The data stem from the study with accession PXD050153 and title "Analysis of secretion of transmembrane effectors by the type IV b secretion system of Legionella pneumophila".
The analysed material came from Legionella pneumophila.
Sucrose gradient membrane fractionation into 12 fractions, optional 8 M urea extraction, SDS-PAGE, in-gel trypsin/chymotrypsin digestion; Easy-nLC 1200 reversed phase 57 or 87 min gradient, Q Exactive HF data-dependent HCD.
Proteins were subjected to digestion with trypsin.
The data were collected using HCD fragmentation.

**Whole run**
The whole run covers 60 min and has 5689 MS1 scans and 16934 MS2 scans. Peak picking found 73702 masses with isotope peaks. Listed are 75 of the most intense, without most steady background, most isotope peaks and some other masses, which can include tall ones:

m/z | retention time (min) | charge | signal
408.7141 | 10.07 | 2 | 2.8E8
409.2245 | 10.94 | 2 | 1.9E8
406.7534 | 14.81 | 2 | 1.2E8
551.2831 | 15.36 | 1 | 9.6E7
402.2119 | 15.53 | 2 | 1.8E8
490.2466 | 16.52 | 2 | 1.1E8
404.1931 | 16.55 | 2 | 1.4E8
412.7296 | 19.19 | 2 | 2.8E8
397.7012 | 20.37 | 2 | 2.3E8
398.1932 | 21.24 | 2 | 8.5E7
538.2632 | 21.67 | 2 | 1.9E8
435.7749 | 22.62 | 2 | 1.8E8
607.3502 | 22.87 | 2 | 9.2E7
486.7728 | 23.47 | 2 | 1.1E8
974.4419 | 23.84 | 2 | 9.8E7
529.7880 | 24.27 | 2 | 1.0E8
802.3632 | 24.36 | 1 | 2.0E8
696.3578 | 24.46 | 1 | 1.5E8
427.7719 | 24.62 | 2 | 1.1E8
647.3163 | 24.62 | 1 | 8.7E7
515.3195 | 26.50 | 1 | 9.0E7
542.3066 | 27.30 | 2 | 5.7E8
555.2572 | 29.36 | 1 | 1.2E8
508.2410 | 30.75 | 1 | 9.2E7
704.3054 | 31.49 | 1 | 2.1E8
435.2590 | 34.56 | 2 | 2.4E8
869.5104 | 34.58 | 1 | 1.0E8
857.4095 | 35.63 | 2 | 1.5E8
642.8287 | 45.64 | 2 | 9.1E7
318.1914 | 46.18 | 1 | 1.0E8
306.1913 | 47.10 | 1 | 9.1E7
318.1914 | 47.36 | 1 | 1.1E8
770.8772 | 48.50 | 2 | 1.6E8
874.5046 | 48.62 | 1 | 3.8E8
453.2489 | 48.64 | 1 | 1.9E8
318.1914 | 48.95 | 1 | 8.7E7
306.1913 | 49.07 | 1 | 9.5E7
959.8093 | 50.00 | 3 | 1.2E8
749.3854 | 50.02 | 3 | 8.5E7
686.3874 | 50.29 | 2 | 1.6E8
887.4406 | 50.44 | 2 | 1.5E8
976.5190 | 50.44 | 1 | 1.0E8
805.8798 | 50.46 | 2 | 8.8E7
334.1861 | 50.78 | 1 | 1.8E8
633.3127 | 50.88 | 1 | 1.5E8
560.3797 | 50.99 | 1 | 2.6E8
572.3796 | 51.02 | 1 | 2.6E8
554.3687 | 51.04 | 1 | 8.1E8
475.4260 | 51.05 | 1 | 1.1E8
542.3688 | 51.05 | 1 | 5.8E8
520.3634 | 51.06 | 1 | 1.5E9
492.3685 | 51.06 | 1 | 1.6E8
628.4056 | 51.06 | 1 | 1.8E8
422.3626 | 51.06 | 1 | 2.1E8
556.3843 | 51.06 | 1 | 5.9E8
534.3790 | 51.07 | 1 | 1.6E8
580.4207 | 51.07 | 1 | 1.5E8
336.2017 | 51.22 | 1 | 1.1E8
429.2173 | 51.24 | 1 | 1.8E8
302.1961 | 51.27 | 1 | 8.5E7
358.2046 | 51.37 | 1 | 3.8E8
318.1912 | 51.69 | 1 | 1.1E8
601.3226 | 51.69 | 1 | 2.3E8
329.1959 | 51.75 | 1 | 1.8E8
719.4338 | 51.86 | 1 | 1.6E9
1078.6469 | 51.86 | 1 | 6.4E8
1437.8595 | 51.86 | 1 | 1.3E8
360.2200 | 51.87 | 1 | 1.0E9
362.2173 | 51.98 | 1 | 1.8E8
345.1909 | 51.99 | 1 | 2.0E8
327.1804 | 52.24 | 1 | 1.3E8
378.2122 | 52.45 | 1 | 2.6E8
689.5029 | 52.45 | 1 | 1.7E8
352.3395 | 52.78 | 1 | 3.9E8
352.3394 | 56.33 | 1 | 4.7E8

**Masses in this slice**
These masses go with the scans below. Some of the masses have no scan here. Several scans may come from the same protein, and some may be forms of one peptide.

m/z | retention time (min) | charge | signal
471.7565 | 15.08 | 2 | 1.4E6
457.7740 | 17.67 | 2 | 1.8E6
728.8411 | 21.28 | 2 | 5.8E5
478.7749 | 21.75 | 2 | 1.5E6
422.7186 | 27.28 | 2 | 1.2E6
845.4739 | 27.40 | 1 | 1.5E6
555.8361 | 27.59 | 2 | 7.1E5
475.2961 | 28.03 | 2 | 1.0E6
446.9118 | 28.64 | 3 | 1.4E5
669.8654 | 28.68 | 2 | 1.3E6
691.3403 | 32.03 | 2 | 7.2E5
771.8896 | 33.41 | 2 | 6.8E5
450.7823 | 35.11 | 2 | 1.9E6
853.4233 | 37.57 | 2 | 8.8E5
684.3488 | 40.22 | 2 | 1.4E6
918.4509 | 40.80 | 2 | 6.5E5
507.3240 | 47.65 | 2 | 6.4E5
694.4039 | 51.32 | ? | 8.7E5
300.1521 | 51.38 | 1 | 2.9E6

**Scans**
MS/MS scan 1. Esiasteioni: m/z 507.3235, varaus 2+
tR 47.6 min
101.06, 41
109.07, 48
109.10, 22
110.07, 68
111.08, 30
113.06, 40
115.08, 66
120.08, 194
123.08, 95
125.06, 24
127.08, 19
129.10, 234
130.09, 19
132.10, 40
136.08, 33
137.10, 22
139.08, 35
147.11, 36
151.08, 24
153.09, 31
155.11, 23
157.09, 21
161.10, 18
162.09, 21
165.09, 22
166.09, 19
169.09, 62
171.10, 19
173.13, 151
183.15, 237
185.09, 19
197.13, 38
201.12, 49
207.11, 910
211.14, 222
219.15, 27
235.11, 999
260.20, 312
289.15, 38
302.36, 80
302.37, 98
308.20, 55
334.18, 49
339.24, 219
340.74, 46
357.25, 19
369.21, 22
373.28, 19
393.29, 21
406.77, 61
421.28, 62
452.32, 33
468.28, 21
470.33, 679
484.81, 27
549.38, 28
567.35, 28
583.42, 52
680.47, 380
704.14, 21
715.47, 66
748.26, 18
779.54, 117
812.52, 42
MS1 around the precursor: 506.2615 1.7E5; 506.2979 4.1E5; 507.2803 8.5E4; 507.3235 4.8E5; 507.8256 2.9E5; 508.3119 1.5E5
Fragment matches: immonium F 120.08, y1+ 132.10, internal-PI-CO 183.15, internal-VP 197.13, a2+ 207.11, internal-PI 211.14, b2+ 235.11, y2+ 260.20, internal-PIP 308.20, b3+ 334.18, internal-PIK 339.24, y6++ 340.74, y3+ 373.28, internal-PIPI 421.28, y4-H2O+ 452.32, y4+ 470.33, internal-PIPIK 549.38, y5+ 583.42, y6+ 680.47, y7+ 779.54
Likeliest peptide: SFVPIPIKL (confident, 99%)
Source protein: Peptidoglycan D,D-transpeptidase MrdA (penA, A0A378K5M3)

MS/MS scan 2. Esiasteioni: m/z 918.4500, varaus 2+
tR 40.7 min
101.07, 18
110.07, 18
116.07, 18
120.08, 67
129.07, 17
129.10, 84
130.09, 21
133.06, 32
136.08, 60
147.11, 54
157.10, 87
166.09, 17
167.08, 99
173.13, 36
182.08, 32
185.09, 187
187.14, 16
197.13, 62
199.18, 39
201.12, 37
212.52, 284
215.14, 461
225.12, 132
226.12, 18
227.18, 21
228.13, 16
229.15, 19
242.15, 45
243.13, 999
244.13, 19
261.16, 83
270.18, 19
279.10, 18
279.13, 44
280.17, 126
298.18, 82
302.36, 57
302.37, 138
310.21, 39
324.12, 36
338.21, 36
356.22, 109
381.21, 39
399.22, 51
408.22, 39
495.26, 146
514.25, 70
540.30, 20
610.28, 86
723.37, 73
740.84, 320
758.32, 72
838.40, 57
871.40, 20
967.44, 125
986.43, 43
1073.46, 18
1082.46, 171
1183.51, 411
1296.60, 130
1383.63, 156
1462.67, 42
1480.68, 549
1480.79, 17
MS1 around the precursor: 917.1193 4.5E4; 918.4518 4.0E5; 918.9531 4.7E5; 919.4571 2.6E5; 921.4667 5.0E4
Fragment matches: immonium F 120.08, y1-H2O+ 129.10, y1-NH3+ 130.09, y1+ 147.11, internal-PS-CO 157.10, internal-PS-H2O 167.08, internal-SI-CO 173.13, internal-PS 185.09, internal-LI-CO 199.18, internal-SI 201.12, a2+ 215.14, b2-H2O+ 225.12, internal-LI 227.18, b2+ 243.13, y2-NH3+ 244.13, y2+ 261.16, internal-IPS-H2O 280.17, internal-IPS 298.18, b3-H2O+ 338.21, b3+ 356.22, internal-PSIT 399.22, y3+ 408.22, y4+ 495.26, internal-PSITD 514.25, b5+ 540.30, y5+ 610.28, y6+ 723.37, y13++ 740.84, y7+ 838.40, y8+ 967.44, y9+ 1082.46, y10+ 1183.51, y11+ 1296.60, y12+ 1383.63, y13-H2O+ 1462.67, y13+ 1480.68
Likeliest peptide: ELIPSITDEDIDSFNK (confident, 99%)
Source protein: Peptidoglycan D,D-transpeptidase MrdA (penA, A0A378K5M3)

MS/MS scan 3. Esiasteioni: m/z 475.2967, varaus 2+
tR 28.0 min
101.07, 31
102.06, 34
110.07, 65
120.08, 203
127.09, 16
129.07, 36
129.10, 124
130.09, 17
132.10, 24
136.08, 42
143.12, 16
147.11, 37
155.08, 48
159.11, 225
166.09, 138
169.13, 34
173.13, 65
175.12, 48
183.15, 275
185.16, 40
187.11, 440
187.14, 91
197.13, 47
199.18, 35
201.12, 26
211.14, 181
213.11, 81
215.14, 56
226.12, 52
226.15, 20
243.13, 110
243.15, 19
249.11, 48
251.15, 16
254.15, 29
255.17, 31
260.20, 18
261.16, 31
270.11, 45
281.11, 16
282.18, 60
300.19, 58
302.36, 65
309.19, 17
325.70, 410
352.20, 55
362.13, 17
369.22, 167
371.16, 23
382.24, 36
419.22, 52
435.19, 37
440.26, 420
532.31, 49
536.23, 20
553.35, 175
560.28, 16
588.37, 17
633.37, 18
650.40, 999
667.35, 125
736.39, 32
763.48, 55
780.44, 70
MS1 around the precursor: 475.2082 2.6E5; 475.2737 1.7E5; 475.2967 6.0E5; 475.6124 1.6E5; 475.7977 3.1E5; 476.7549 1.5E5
Fragment matches: a2+ 159.11, y1+ 175.12, internal-IP-CO 183.15, b2+ 187.11, internal-IP 211.14, b3-H2O+ 282.18, b3+ 300.19, y6++ 325.70, y3-NH3+ 352.20, y3+ 369.22, y7++ 382.24, y4+ 440.26, y5+ 553.35, y6-NH3+ 633.37, y6+ 650.40, y7+ 763.48
Likeliest peptide: SVIPIAPPR (confident, 99%)
Source protein: Peptidoglycan D,D-transpeptidase MrdA (penA, A0A378K5M3)

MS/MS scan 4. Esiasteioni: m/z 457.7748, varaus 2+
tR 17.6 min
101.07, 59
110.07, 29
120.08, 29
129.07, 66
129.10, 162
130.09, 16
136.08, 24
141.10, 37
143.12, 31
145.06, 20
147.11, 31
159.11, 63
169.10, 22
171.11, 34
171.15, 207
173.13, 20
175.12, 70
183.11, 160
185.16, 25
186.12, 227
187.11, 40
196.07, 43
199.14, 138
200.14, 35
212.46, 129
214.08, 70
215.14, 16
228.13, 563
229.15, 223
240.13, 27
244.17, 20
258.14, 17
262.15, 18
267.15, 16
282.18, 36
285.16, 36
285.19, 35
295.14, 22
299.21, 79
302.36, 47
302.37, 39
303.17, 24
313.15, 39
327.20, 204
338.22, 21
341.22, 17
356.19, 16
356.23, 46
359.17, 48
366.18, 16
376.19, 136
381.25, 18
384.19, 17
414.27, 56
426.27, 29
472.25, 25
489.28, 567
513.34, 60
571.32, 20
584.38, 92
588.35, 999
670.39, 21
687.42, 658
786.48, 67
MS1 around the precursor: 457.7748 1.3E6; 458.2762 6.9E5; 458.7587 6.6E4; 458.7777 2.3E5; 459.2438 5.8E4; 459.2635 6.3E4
Fragment matches: a2+ 101.07, b2+ 129.07, internal-AV-CO 143.12, internal-AV 171.11, internal-VV-CO 171.15, y1+ 175.12, internal-VV 199.14, a3+ 200.14, b3+ 228.13, y2+ 262.15, a4+ 299.21, b4+ 327.20, y3-NH3+ 359.17, y3+ 376.19, b5+ 426.27, y4-NH3+ 472.25, y4+ 489.28, y5-NH3+ 571.32, y5+ 588.35, y6-NH3+ 670.39, y6+ 687.42, y7+ 786.48
Likeliest peptide: GAVVVINSR (confident, 99%)
Source protein: Peptidoglycan D,D-transpeptidase MrdA (penA, A0A378K5M3)

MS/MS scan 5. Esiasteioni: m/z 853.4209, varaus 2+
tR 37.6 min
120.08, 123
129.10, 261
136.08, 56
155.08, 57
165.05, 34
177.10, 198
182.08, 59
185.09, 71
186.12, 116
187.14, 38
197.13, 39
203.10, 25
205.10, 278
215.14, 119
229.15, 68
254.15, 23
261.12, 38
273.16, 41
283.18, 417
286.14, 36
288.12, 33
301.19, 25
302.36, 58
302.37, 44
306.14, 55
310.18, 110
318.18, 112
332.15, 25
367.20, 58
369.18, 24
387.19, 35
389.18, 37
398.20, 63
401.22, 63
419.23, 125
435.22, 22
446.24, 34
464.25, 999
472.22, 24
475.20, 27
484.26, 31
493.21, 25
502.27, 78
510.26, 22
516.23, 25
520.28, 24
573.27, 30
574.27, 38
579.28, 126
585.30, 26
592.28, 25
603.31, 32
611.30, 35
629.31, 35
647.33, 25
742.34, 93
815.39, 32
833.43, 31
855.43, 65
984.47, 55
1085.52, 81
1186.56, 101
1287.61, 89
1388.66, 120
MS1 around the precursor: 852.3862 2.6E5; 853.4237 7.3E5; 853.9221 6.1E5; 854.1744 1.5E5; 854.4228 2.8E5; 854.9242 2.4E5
Fragment matches: immonium F 120.08, immonium Y 136.08, internal-PG 155.08, a2+ 177.10, y1+ 182.08, internal-TT-H2O 185.09, internal-GK 186.12, internal-IT-CO 187.14, internal-IT-H2O 197.13, internal-TT 203.10, b2+ 205.10, internal-IT 215.14, internal-PGK 283.18, y2+ 310.18, b3+ 318.18, internal-TTE 332.15, y3+ 367.20, internal-DPGK 398.20, b4-H2O+ 401.22, b4+ 419.23, y4-H2O+ 446.24, y4+ 464.25, b5-H2O+ 502.27, b5+ 520.28, y5+ 579.28, b6-H2O+ 603.31, y6+ 742.34, y7+ 855.43, y8+ 984.47, y9+ 1085.52, y10+ 1186.56, y11+ 1287.61, y12+ 1388.66
Likeliest peptide: GFITTTTEIYDPGKY (confident, 99%)
Source protein: Peptidoglycan D,D-transpeptidase MrdA (penA, A0A378K5M3)

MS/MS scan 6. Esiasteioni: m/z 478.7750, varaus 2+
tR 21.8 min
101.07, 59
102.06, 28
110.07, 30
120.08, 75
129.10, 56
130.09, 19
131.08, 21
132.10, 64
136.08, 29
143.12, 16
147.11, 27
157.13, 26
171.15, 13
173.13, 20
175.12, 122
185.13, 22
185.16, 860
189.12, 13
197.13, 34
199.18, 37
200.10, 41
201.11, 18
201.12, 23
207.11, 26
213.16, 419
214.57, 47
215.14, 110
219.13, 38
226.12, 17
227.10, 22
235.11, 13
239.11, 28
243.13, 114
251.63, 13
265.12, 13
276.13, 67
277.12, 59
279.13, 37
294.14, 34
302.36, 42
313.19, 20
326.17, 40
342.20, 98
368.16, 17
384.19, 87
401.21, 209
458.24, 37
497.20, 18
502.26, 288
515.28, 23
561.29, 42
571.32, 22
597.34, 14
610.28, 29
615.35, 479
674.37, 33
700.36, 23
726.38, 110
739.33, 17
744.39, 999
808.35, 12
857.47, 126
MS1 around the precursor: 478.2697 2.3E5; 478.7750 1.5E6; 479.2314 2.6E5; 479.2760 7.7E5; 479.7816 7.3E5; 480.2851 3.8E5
Fragment matches: immonium E 102.06, y1+ 175.12, a2+ 185.16, internal-IT-H2O 197.13, b2+ 213.16, internal-IT 215.14, internal-PE 227.10, internal-LE 243.13, y4++ 251.63, b3+ 342.20, y3-NH3+ 384.19, y3+ 401.21, y4+ 502.26, y5-H2O+ 597.34, y5+ 615.35, y6-H2O+ 726.38, y6+ 744.39, y7+ 857.47
Likeliest peptide: VLEITPER (confident, 99%)
Source protein: Peptidoglycan D,D-transpeptidase MrdA (penA, A0A378K5M3)

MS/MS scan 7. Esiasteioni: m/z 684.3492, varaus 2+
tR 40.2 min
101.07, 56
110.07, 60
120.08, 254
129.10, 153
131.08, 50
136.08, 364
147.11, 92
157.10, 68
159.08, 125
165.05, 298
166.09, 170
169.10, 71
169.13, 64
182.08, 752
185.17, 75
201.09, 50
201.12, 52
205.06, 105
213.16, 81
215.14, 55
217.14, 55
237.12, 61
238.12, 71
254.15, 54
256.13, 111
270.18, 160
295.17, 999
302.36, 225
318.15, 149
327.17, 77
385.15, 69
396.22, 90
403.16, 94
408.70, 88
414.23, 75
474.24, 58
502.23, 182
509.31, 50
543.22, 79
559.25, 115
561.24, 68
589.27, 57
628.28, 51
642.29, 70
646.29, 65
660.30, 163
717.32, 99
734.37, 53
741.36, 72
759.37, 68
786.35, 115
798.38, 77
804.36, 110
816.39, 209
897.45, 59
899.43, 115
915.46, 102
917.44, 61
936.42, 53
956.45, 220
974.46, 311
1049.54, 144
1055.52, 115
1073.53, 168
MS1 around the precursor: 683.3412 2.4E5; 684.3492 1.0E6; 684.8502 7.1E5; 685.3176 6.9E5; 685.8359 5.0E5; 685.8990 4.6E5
Fragment matches: y1-H2O+ 129.10, y1+ 147.11, b2+ 205.06, b3-CH4SO+ 254.15, b3+ 318.15, y6+ 734.37
Likeliest peptide: M[+15.9949]GISNIEDMLVK as its M+2 isotope (possible, 40%)
Source protein: Peptidoglycan D,D-transpeptidase MrdA (penA, A0A378K5M3), if the peptide is right

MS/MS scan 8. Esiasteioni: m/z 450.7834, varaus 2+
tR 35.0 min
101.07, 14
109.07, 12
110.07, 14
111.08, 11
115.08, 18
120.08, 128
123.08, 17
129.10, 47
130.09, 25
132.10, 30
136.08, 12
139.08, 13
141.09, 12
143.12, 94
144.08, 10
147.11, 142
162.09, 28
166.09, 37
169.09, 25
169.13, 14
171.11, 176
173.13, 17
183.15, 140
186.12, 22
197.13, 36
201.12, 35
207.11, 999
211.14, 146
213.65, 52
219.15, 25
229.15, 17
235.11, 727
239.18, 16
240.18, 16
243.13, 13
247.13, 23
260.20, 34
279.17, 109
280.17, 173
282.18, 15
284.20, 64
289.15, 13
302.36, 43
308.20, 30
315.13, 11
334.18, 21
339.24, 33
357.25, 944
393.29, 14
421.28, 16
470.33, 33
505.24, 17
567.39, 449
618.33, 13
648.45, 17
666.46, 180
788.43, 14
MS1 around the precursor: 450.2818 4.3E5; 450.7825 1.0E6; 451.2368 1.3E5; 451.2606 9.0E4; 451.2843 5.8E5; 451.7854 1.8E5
Against scan 1, this peptide measures about 113.08 Da lighter. The peaks in common include that scan's b2+ and b3+. Moved by the same mass: that scan's y2+ to 147.11 (y1+ here), y3+ to 260.20 (y2+ here), y4+ to 357.25 (y3+ here), y5+ to 470.33 (y4+ here), y6+ to 567.39 (y5+ here).
Fragment matches: immonium F 120.08, y1-H2O+ 129.10, y1-NH3+ 130.09, y1+ 147.11, internal-VP-CO 169.13, internal-PI-CO 183.15, internal-VP 197.13, a2+ 207.11, internal-PI 211.14, b2+ 235.11, y2+ 260.20, y5++ 284.20, internal-PIP 308.20, b3+ 334.18, y3-H2O+ 339.24, y3+ 357.25, internal-PIPI 421.28, y4+ 470.33, y5+ 567.39, y6+ 666.46
Likeliest peptide: SFVPIPIK (confident, 99%)
Source protein: Peptidoglycan D,D-transpeptidase MrdA (penA, A0A378K5M3)

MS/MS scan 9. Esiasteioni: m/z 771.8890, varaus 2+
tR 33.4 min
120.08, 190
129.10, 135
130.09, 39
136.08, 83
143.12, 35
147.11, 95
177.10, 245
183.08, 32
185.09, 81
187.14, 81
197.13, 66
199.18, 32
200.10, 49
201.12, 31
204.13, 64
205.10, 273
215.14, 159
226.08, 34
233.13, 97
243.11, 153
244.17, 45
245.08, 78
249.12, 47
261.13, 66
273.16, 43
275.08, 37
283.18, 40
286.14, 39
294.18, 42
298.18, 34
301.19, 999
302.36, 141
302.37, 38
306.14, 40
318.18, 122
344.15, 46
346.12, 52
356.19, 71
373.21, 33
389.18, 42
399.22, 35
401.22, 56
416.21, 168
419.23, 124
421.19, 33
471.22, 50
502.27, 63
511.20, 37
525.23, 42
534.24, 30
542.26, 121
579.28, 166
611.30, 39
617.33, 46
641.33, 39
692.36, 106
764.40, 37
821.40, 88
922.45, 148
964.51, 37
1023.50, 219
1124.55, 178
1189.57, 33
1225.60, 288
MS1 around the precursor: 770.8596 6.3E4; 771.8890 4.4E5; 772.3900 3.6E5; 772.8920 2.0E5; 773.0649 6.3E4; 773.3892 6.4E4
Against scan 5, this peptide measures about 163.06 Da lighter. Shared peaks include scan 5's b2+, b3+ and b4+. Moved by the same mass: that scan's y2+ to 147.11 (y1+ here), y3+ to 204.13 (y2+ here), y4+ to 301.19 (y3+ here), y5+ to 416.21 (y4+ here), y6+ to 579.28 (y5+ here).
Fragment matches: immonium F 120.08, y1-H2O+ 129.10, y1-NH3+ 130.09, immonium Y 136.08, y1+ 147.11, a2+ 177.10, internal-IT-CO 187.14, internal-IT-H2O 197.13, y2+ 204.13, b2+ 205.10, internal-IT 215.14, y3-H2O+ 283.18, y3+ 301.19, b3+ 318.18, b4-H2O+ 401.22, y4+ 416.21, b4+ 419.23, b5-H2O+ 502.27, y5+ 579.28, y6+ 692.36, y7+ 821.40, y8+ 922.45, y9+ 1023.50, y10+ 1124.55, y11+ 1225.60
Likeliest peptide: GFITTTTEIYDPGK (confident, 99%)
Source protein: Peptidoglycan D,D-transpeptidase MrdA (penA, A0A378K5M3)

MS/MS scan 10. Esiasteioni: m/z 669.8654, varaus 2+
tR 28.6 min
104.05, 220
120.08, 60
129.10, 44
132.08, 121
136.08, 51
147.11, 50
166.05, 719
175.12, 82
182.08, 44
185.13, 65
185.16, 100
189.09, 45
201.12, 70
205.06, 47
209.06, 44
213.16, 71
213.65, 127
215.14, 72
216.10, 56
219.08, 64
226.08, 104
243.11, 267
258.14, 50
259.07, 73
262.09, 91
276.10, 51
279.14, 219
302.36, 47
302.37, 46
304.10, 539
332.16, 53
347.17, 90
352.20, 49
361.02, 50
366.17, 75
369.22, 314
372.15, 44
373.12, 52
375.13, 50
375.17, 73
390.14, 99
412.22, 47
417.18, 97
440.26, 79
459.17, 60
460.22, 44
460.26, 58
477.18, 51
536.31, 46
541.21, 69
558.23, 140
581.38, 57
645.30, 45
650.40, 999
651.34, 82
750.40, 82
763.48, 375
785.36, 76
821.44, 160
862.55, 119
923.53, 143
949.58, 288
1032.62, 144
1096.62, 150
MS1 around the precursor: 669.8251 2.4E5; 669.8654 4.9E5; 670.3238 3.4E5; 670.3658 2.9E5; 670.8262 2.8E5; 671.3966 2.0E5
Compared with scan 3, the neutral mass is about 389.14 Da heavier. Recurring here: that scan's y1+, y3+, y4+, y6+ and y7+.
Fragment matches: immonium M 104.05, y1+ 175.12, internal-IA 185.13, internal-VI-CO 185.16, internal-VI 213.16, b2-NH3+ 226.08, b2+ 243.11, internal-QM[+15.9949] 276.10, y3-NH3+ 352.20, y3+ 369.22, b3-NH3+ 373.12, b3+ 390.14, y4+ 440.26, b4-H2O+ 459.17, b4+ 477.18, b5-H2O+ 558.23, y6+ 650.40, y7+ 763.48, y8+ 862.55, y9+ 949.58, y10-CH4SO+ 1032.62, y10+ 1096.62
Likeliest peptide: NQM[+15.9949]SVIPIAPPR (confident, 99%)
Source protein: Peptidoglycan D,D-transpeptidase MrdA (penA, A0A378K5M3)

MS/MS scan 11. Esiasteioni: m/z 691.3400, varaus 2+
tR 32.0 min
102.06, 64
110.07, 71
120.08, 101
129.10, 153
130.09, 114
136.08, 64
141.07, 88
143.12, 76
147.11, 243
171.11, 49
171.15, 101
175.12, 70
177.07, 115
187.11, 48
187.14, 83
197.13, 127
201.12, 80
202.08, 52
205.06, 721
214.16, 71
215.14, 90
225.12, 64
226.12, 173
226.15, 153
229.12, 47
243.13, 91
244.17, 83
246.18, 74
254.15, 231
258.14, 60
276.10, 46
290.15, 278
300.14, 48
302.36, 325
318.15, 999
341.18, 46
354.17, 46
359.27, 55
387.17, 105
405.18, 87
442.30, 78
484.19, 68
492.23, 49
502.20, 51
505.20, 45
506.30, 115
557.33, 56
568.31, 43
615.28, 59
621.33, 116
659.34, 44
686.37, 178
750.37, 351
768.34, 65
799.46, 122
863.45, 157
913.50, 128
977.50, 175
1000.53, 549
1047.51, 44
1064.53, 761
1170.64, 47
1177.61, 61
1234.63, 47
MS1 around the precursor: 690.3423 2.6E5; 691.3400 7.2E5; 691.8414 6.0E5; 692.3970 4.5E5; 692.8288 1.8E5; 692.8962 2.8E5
Fragment matches: immonium E 102.06, y1-H2O+ 129.10, y1-NH3+ 130.09, b2-CH4SO+ 141.07, internal-GI-CO 143.12, y1+ 147.11, internal-GI 171.11, a2+ 177.07, internal-IS 201.12, internal-SN 202.08, b2+ 205.06, internal-IE-CO 215.14, internal-IE-H2O 225.12, internal-IE 243.13, y2+ 246.18, b3-CH4SO+ 254.15, internal-GIS 258.14, a3+ 290.15, b3-H2O+ 300.14, b3+ 318.15, b4-CH4SO+ 341.18, y3+ 359.27, b4-H2O+ 387.17, b4+ 405.18, y4-CH4SO+ 442.30, b5-NH3+ 502.20, internal-IEDM[+15.9949] 505.20, y4+ 506.30, y5-CH4SO+ 557.33, b6-CH4SO+ 568.31, b6-NH3+ 615.28, y5+ 621.33, prec-CH4SO++ 659.34, y6-CH4SO+ 686.37, y6+ 750.37, y7-CH4SO+ 799.46, y7+ 863.45, y8-CH4SO+ 913.50, y8+ 977.50, y9-CH4SO+ 1000.53, y9-NH3+ 1047.51, y9+ 1064.53, y11-CH4SO+ 1170.64, y10+ 1177.61, y11+ 1234.63
Likeliest peptide: M[+15.9949]GISNIEDM[+15.9949]LVK (confident, 99%)
Source protein: Peptidoglycan D,D-transpeptidase MrdA (penA, A0A378K5M3)

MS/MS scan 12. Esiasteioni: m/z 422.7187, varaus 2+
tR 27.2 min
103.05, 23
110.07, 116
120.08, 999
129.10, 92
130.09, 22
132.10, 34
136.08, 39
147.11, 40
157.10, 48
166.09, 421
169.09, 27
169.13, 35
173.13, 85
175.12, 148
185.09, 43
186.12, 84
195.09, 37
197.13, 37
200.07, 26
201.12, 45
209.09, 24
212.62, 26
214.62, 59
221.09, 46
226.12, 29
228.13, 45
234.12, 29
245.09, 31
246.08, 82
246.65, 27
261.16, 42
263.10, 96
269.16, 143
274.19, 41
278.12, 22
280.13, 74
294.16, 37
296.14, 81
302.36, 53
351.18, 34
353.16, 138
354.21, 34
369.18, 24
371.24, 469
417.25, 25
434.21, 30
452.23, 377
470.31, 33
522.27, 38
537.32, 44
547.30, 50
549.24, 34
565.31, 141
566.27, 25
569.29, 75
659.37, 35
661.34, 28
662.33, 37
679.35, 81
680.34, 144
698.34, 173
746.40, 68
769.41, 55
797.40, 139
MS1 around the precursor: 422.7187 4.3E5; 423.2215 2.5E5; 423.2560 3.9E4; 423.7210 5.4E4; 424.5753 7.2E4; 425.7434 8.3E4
Fragment matches: immonium H 110.07, immonium F 120.08, internal-GV-CO 129.10, internal-GV 157.10, y1+ 166.09, internal-GH 195.09, internal-IN 228.13, y2-NH3+ 263.10, b3-H2O+ 278.12, y2+ 280.13, internal-HGV 294.16, b3+ 296.14, internal-GHGV 351.18, b4+ 353.16, b5-H2O+ 434.21, b5+ 452.23, a6+ 537.32, b6-H2O+ 547.30, b6+ 565.31, b7-H2O+ 661.34, b7-NH3+ 662.33, b7+ 679.35
Likeliest peptide: TGHGVINF (confident, 99%)
Source protein: Peptidoglycan D,D-transpeptidase MrdA (penA, A0A378K5M3)

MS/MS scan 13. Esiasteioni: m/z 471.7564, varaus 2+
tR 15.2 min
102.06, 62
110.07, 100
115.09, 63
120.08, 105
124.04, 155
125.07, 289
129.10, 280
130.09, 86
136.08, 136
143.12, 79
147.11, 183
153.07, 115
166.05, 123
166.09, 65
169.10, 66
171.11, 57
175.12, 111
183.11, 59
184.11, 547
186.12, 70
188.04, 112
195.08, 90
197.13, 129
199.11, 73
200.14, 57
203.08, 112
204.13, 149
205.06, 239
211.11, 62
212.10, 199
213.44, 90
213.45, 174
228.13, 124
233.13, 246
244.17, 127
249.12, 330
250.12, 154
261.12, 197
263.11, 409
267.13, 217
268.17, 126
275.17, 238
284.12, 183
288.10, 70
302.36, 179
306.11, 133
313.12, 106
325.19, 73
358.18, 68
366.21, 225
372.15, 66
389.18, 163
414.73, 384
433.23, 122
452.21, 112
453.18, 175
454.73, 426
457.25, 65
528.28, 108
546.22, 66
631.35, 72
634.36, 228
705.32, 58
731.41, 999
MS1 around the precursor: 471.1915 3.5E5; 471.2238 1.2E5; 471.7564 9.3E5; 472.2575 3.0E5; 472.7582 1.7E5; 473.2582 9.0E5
Fragment matches: y1-H2O+ 129.10, y1-NH3+ 130.09, immonium Y 136.08, y1+ 147.11, a2+ 184.11, y2-H2O+ 186.12, b2-NH3+ 195.08, y2+ 204.13, b2+ 212.10, internal-VAG 228.13, internal-PVA 268.17, y3+ 275.17, internal-PVAG 325.19, internal-PPY 358.18, y7++ 366.21, y8++ 414.73, internal-PYPV 457.25, internal-PYPVA 528.28, y6+ 634.36, y7+ 731.41
Likeliest peptide: NPPYPVAGK (probable, 95%)
Source protein: Peptidoglycan D,D-transpeptidase MrdA (penA, A0A378K5M3)

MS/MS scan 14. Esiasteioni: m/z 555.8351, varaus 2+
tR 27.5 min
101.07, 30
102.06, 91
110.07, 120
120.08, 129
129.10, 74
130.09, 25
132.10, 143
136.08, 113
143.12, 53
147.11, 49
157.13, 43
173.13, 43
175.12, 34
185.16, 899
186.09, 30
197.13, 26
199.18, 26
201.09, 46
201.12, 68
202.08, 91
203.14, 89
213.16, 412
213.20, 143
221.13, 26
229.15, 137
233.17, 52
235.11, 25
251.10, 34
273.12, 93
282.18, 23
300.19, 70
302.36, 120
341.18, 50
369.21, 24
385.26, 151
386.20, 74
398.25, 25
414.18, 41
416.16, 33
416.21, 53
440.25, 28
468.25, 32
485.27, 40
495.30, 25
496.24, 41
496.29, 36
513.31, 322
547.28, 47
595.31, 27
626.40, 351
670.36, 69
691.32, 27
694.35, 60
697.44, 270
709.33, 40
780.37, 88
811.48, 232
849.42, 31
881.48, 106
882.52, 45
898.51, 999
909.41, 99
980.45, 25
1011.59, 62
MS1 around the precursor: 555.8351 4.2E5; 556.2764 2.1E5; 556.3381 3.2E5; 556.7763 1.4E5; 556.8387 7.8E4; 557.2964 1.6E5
Fragment matches: immonium Q 101.07, y1+ 132.10, internal-LS-CO 173.13, a2+ 185.16, internal-NA 186.09, internal-LS 201.12, internal-SN 202.08, b2+ 213.16, y2+ 229.15, internal-SNA 273.12, b3-H2O+ 282.18, b3+ 300.19, y3+ 385.26, internal-LSNA 386.20, internal-LQR 398.25, b5-NH3+ 468.25, b5+ 485.27, y4-H2O+ 495.30, y4-NH3+ 496.29, y4+ 513.31, y5+ 626.40, y6+ 697.44, y7+ 811.48, y8-NH3+ 881.48, b8+ 882.52, y8+ 898.51, y9+ 1011.59
Likeliest peptide: VLSNALQRPL (confident, 99%)
Source protein: Peptidoglycan D,D-transpeptidase MrdA (penA, A0A378K5M3)

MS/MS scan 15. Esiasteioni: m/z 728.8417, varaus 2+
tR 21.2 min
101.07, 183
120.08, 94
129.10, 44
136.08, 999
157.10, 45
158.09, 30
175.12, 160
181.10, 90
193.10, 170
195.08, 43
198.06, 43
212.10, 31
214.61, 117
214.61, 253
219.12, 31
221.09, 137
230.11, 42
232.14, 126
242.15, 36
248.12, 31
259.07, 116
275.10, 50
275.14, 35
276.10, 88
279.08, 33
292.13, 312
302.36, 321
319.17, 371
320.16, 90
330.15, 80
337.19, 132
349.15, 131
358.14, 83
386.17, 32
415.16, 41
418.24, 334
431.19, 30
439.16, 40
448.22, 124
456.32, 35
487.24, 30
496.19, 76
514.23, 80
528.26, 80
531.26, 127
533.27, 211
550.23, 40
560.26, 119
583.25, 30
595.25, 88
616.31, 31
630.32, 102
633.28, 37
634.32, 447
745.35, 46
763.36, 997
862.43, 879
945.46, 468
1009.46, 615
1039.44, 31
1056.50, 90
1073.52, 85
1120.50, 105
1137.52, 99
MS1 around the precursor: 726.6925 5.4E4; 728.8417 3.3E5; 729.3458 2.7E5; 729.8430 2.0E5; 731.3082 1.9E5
Fragment matches: immonium Q 101.07, a2+ 129.10, immonium Y 136.08, b2+ 157.10, y1-NH3+ 158.09, y1+ 175.12, internal-GY-CO 193.10, internal-GY 221.09, y2+ 232.14, internal-QM[+15.9949] 276.10, internal-YQ 292.13, y3+ 319.17, b3+ 320.16, internal-GYQ 349.15, y4+ 418.24, b4-NH3+ 431.19, internal-YQM[+15.9949] 439.16, b4+ 448.22, internal-GYQM[+15.9949] 496.19, b5-CH4SO+ 531.26, y5+ 533.27, y10-H2O++ 560.26, b5+ 595.25, y6-H2O+ 616.31, b6-CH4SO+ 630.32, y6+ 634.32, y7-H2O+ 745.35, y7+ 763.36, y8+ 862.43, y9-CH4SO+ 945.46, y9+ 1009.46, b9+ 1039.44, y10-CH4SO+ 1073.52, b10-H2O+ 1120.50, y10+ 1137.52
Likeliest peptide: VGYQM[+15.9949]VETDVSGR (confident, 99%)
Source protein: Peptidoglycan D,D-transpeptidase MrdA (penA, A0A378K5M3)

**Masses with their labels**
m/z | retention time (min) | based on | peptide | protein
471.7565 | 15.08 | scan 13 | NPPYPVAGK | penA
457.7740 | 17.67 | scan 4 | GAVVVINSR | penA
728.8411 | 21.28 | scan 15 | VGYQM[+15.9949]VETDVSGR | penA
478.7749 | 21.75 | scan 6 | VLEITPER | penA
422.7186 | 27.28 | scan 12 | TGHGVINF | penA
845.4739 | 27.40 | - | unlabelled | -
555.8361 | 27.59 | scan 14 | VLSNALQRPL | penA
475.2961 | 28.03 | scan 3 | SVIPIAPPR | penA
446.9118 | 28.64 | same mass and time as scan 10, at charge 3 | NQM[+15.9949]SVIPIAPPR | penA
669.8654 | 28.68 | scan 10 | NQM[+15.9949]SVIPIAPPR | penA
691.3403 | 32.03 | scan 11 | M[+15.9949]GISNIEDM[+15.9949]LVK | penA
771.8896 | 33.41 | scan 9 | GFITTTTEIYDPGK | penA
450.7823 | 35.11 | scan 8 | SFVPIPIK | penA
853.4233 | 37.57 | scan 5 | GFITTTTEIYDPGKY | penA
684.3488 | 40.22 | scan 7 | M[+15.9949]GISNIEDMLVK as its M+2 isotope (only a guess) | penA, if the peptide is right
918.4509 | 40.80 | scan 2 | ELIPSITDEDIDSFNK | penA
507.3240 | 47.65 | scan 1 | SFVPIPIKL | penA
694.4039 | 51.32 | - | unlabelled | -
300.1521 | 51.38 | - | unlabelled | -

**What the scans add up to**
- Scans 1, 2, 3, 4, 5, 6, 8, 9, 10, 11, 12, 13, 14 and 15: 14 peptides of Peptidoglycan D,D-transpeptidase MrdA (penA, A0A378K5M3). These scans cover residues 57-68, 87-94, 107-122, 129-137, 219-231, 268-276, 305-314, 341-355, 370-377, 396-407 and 535-543 of its 617 residues. Scan 7 may belong here too.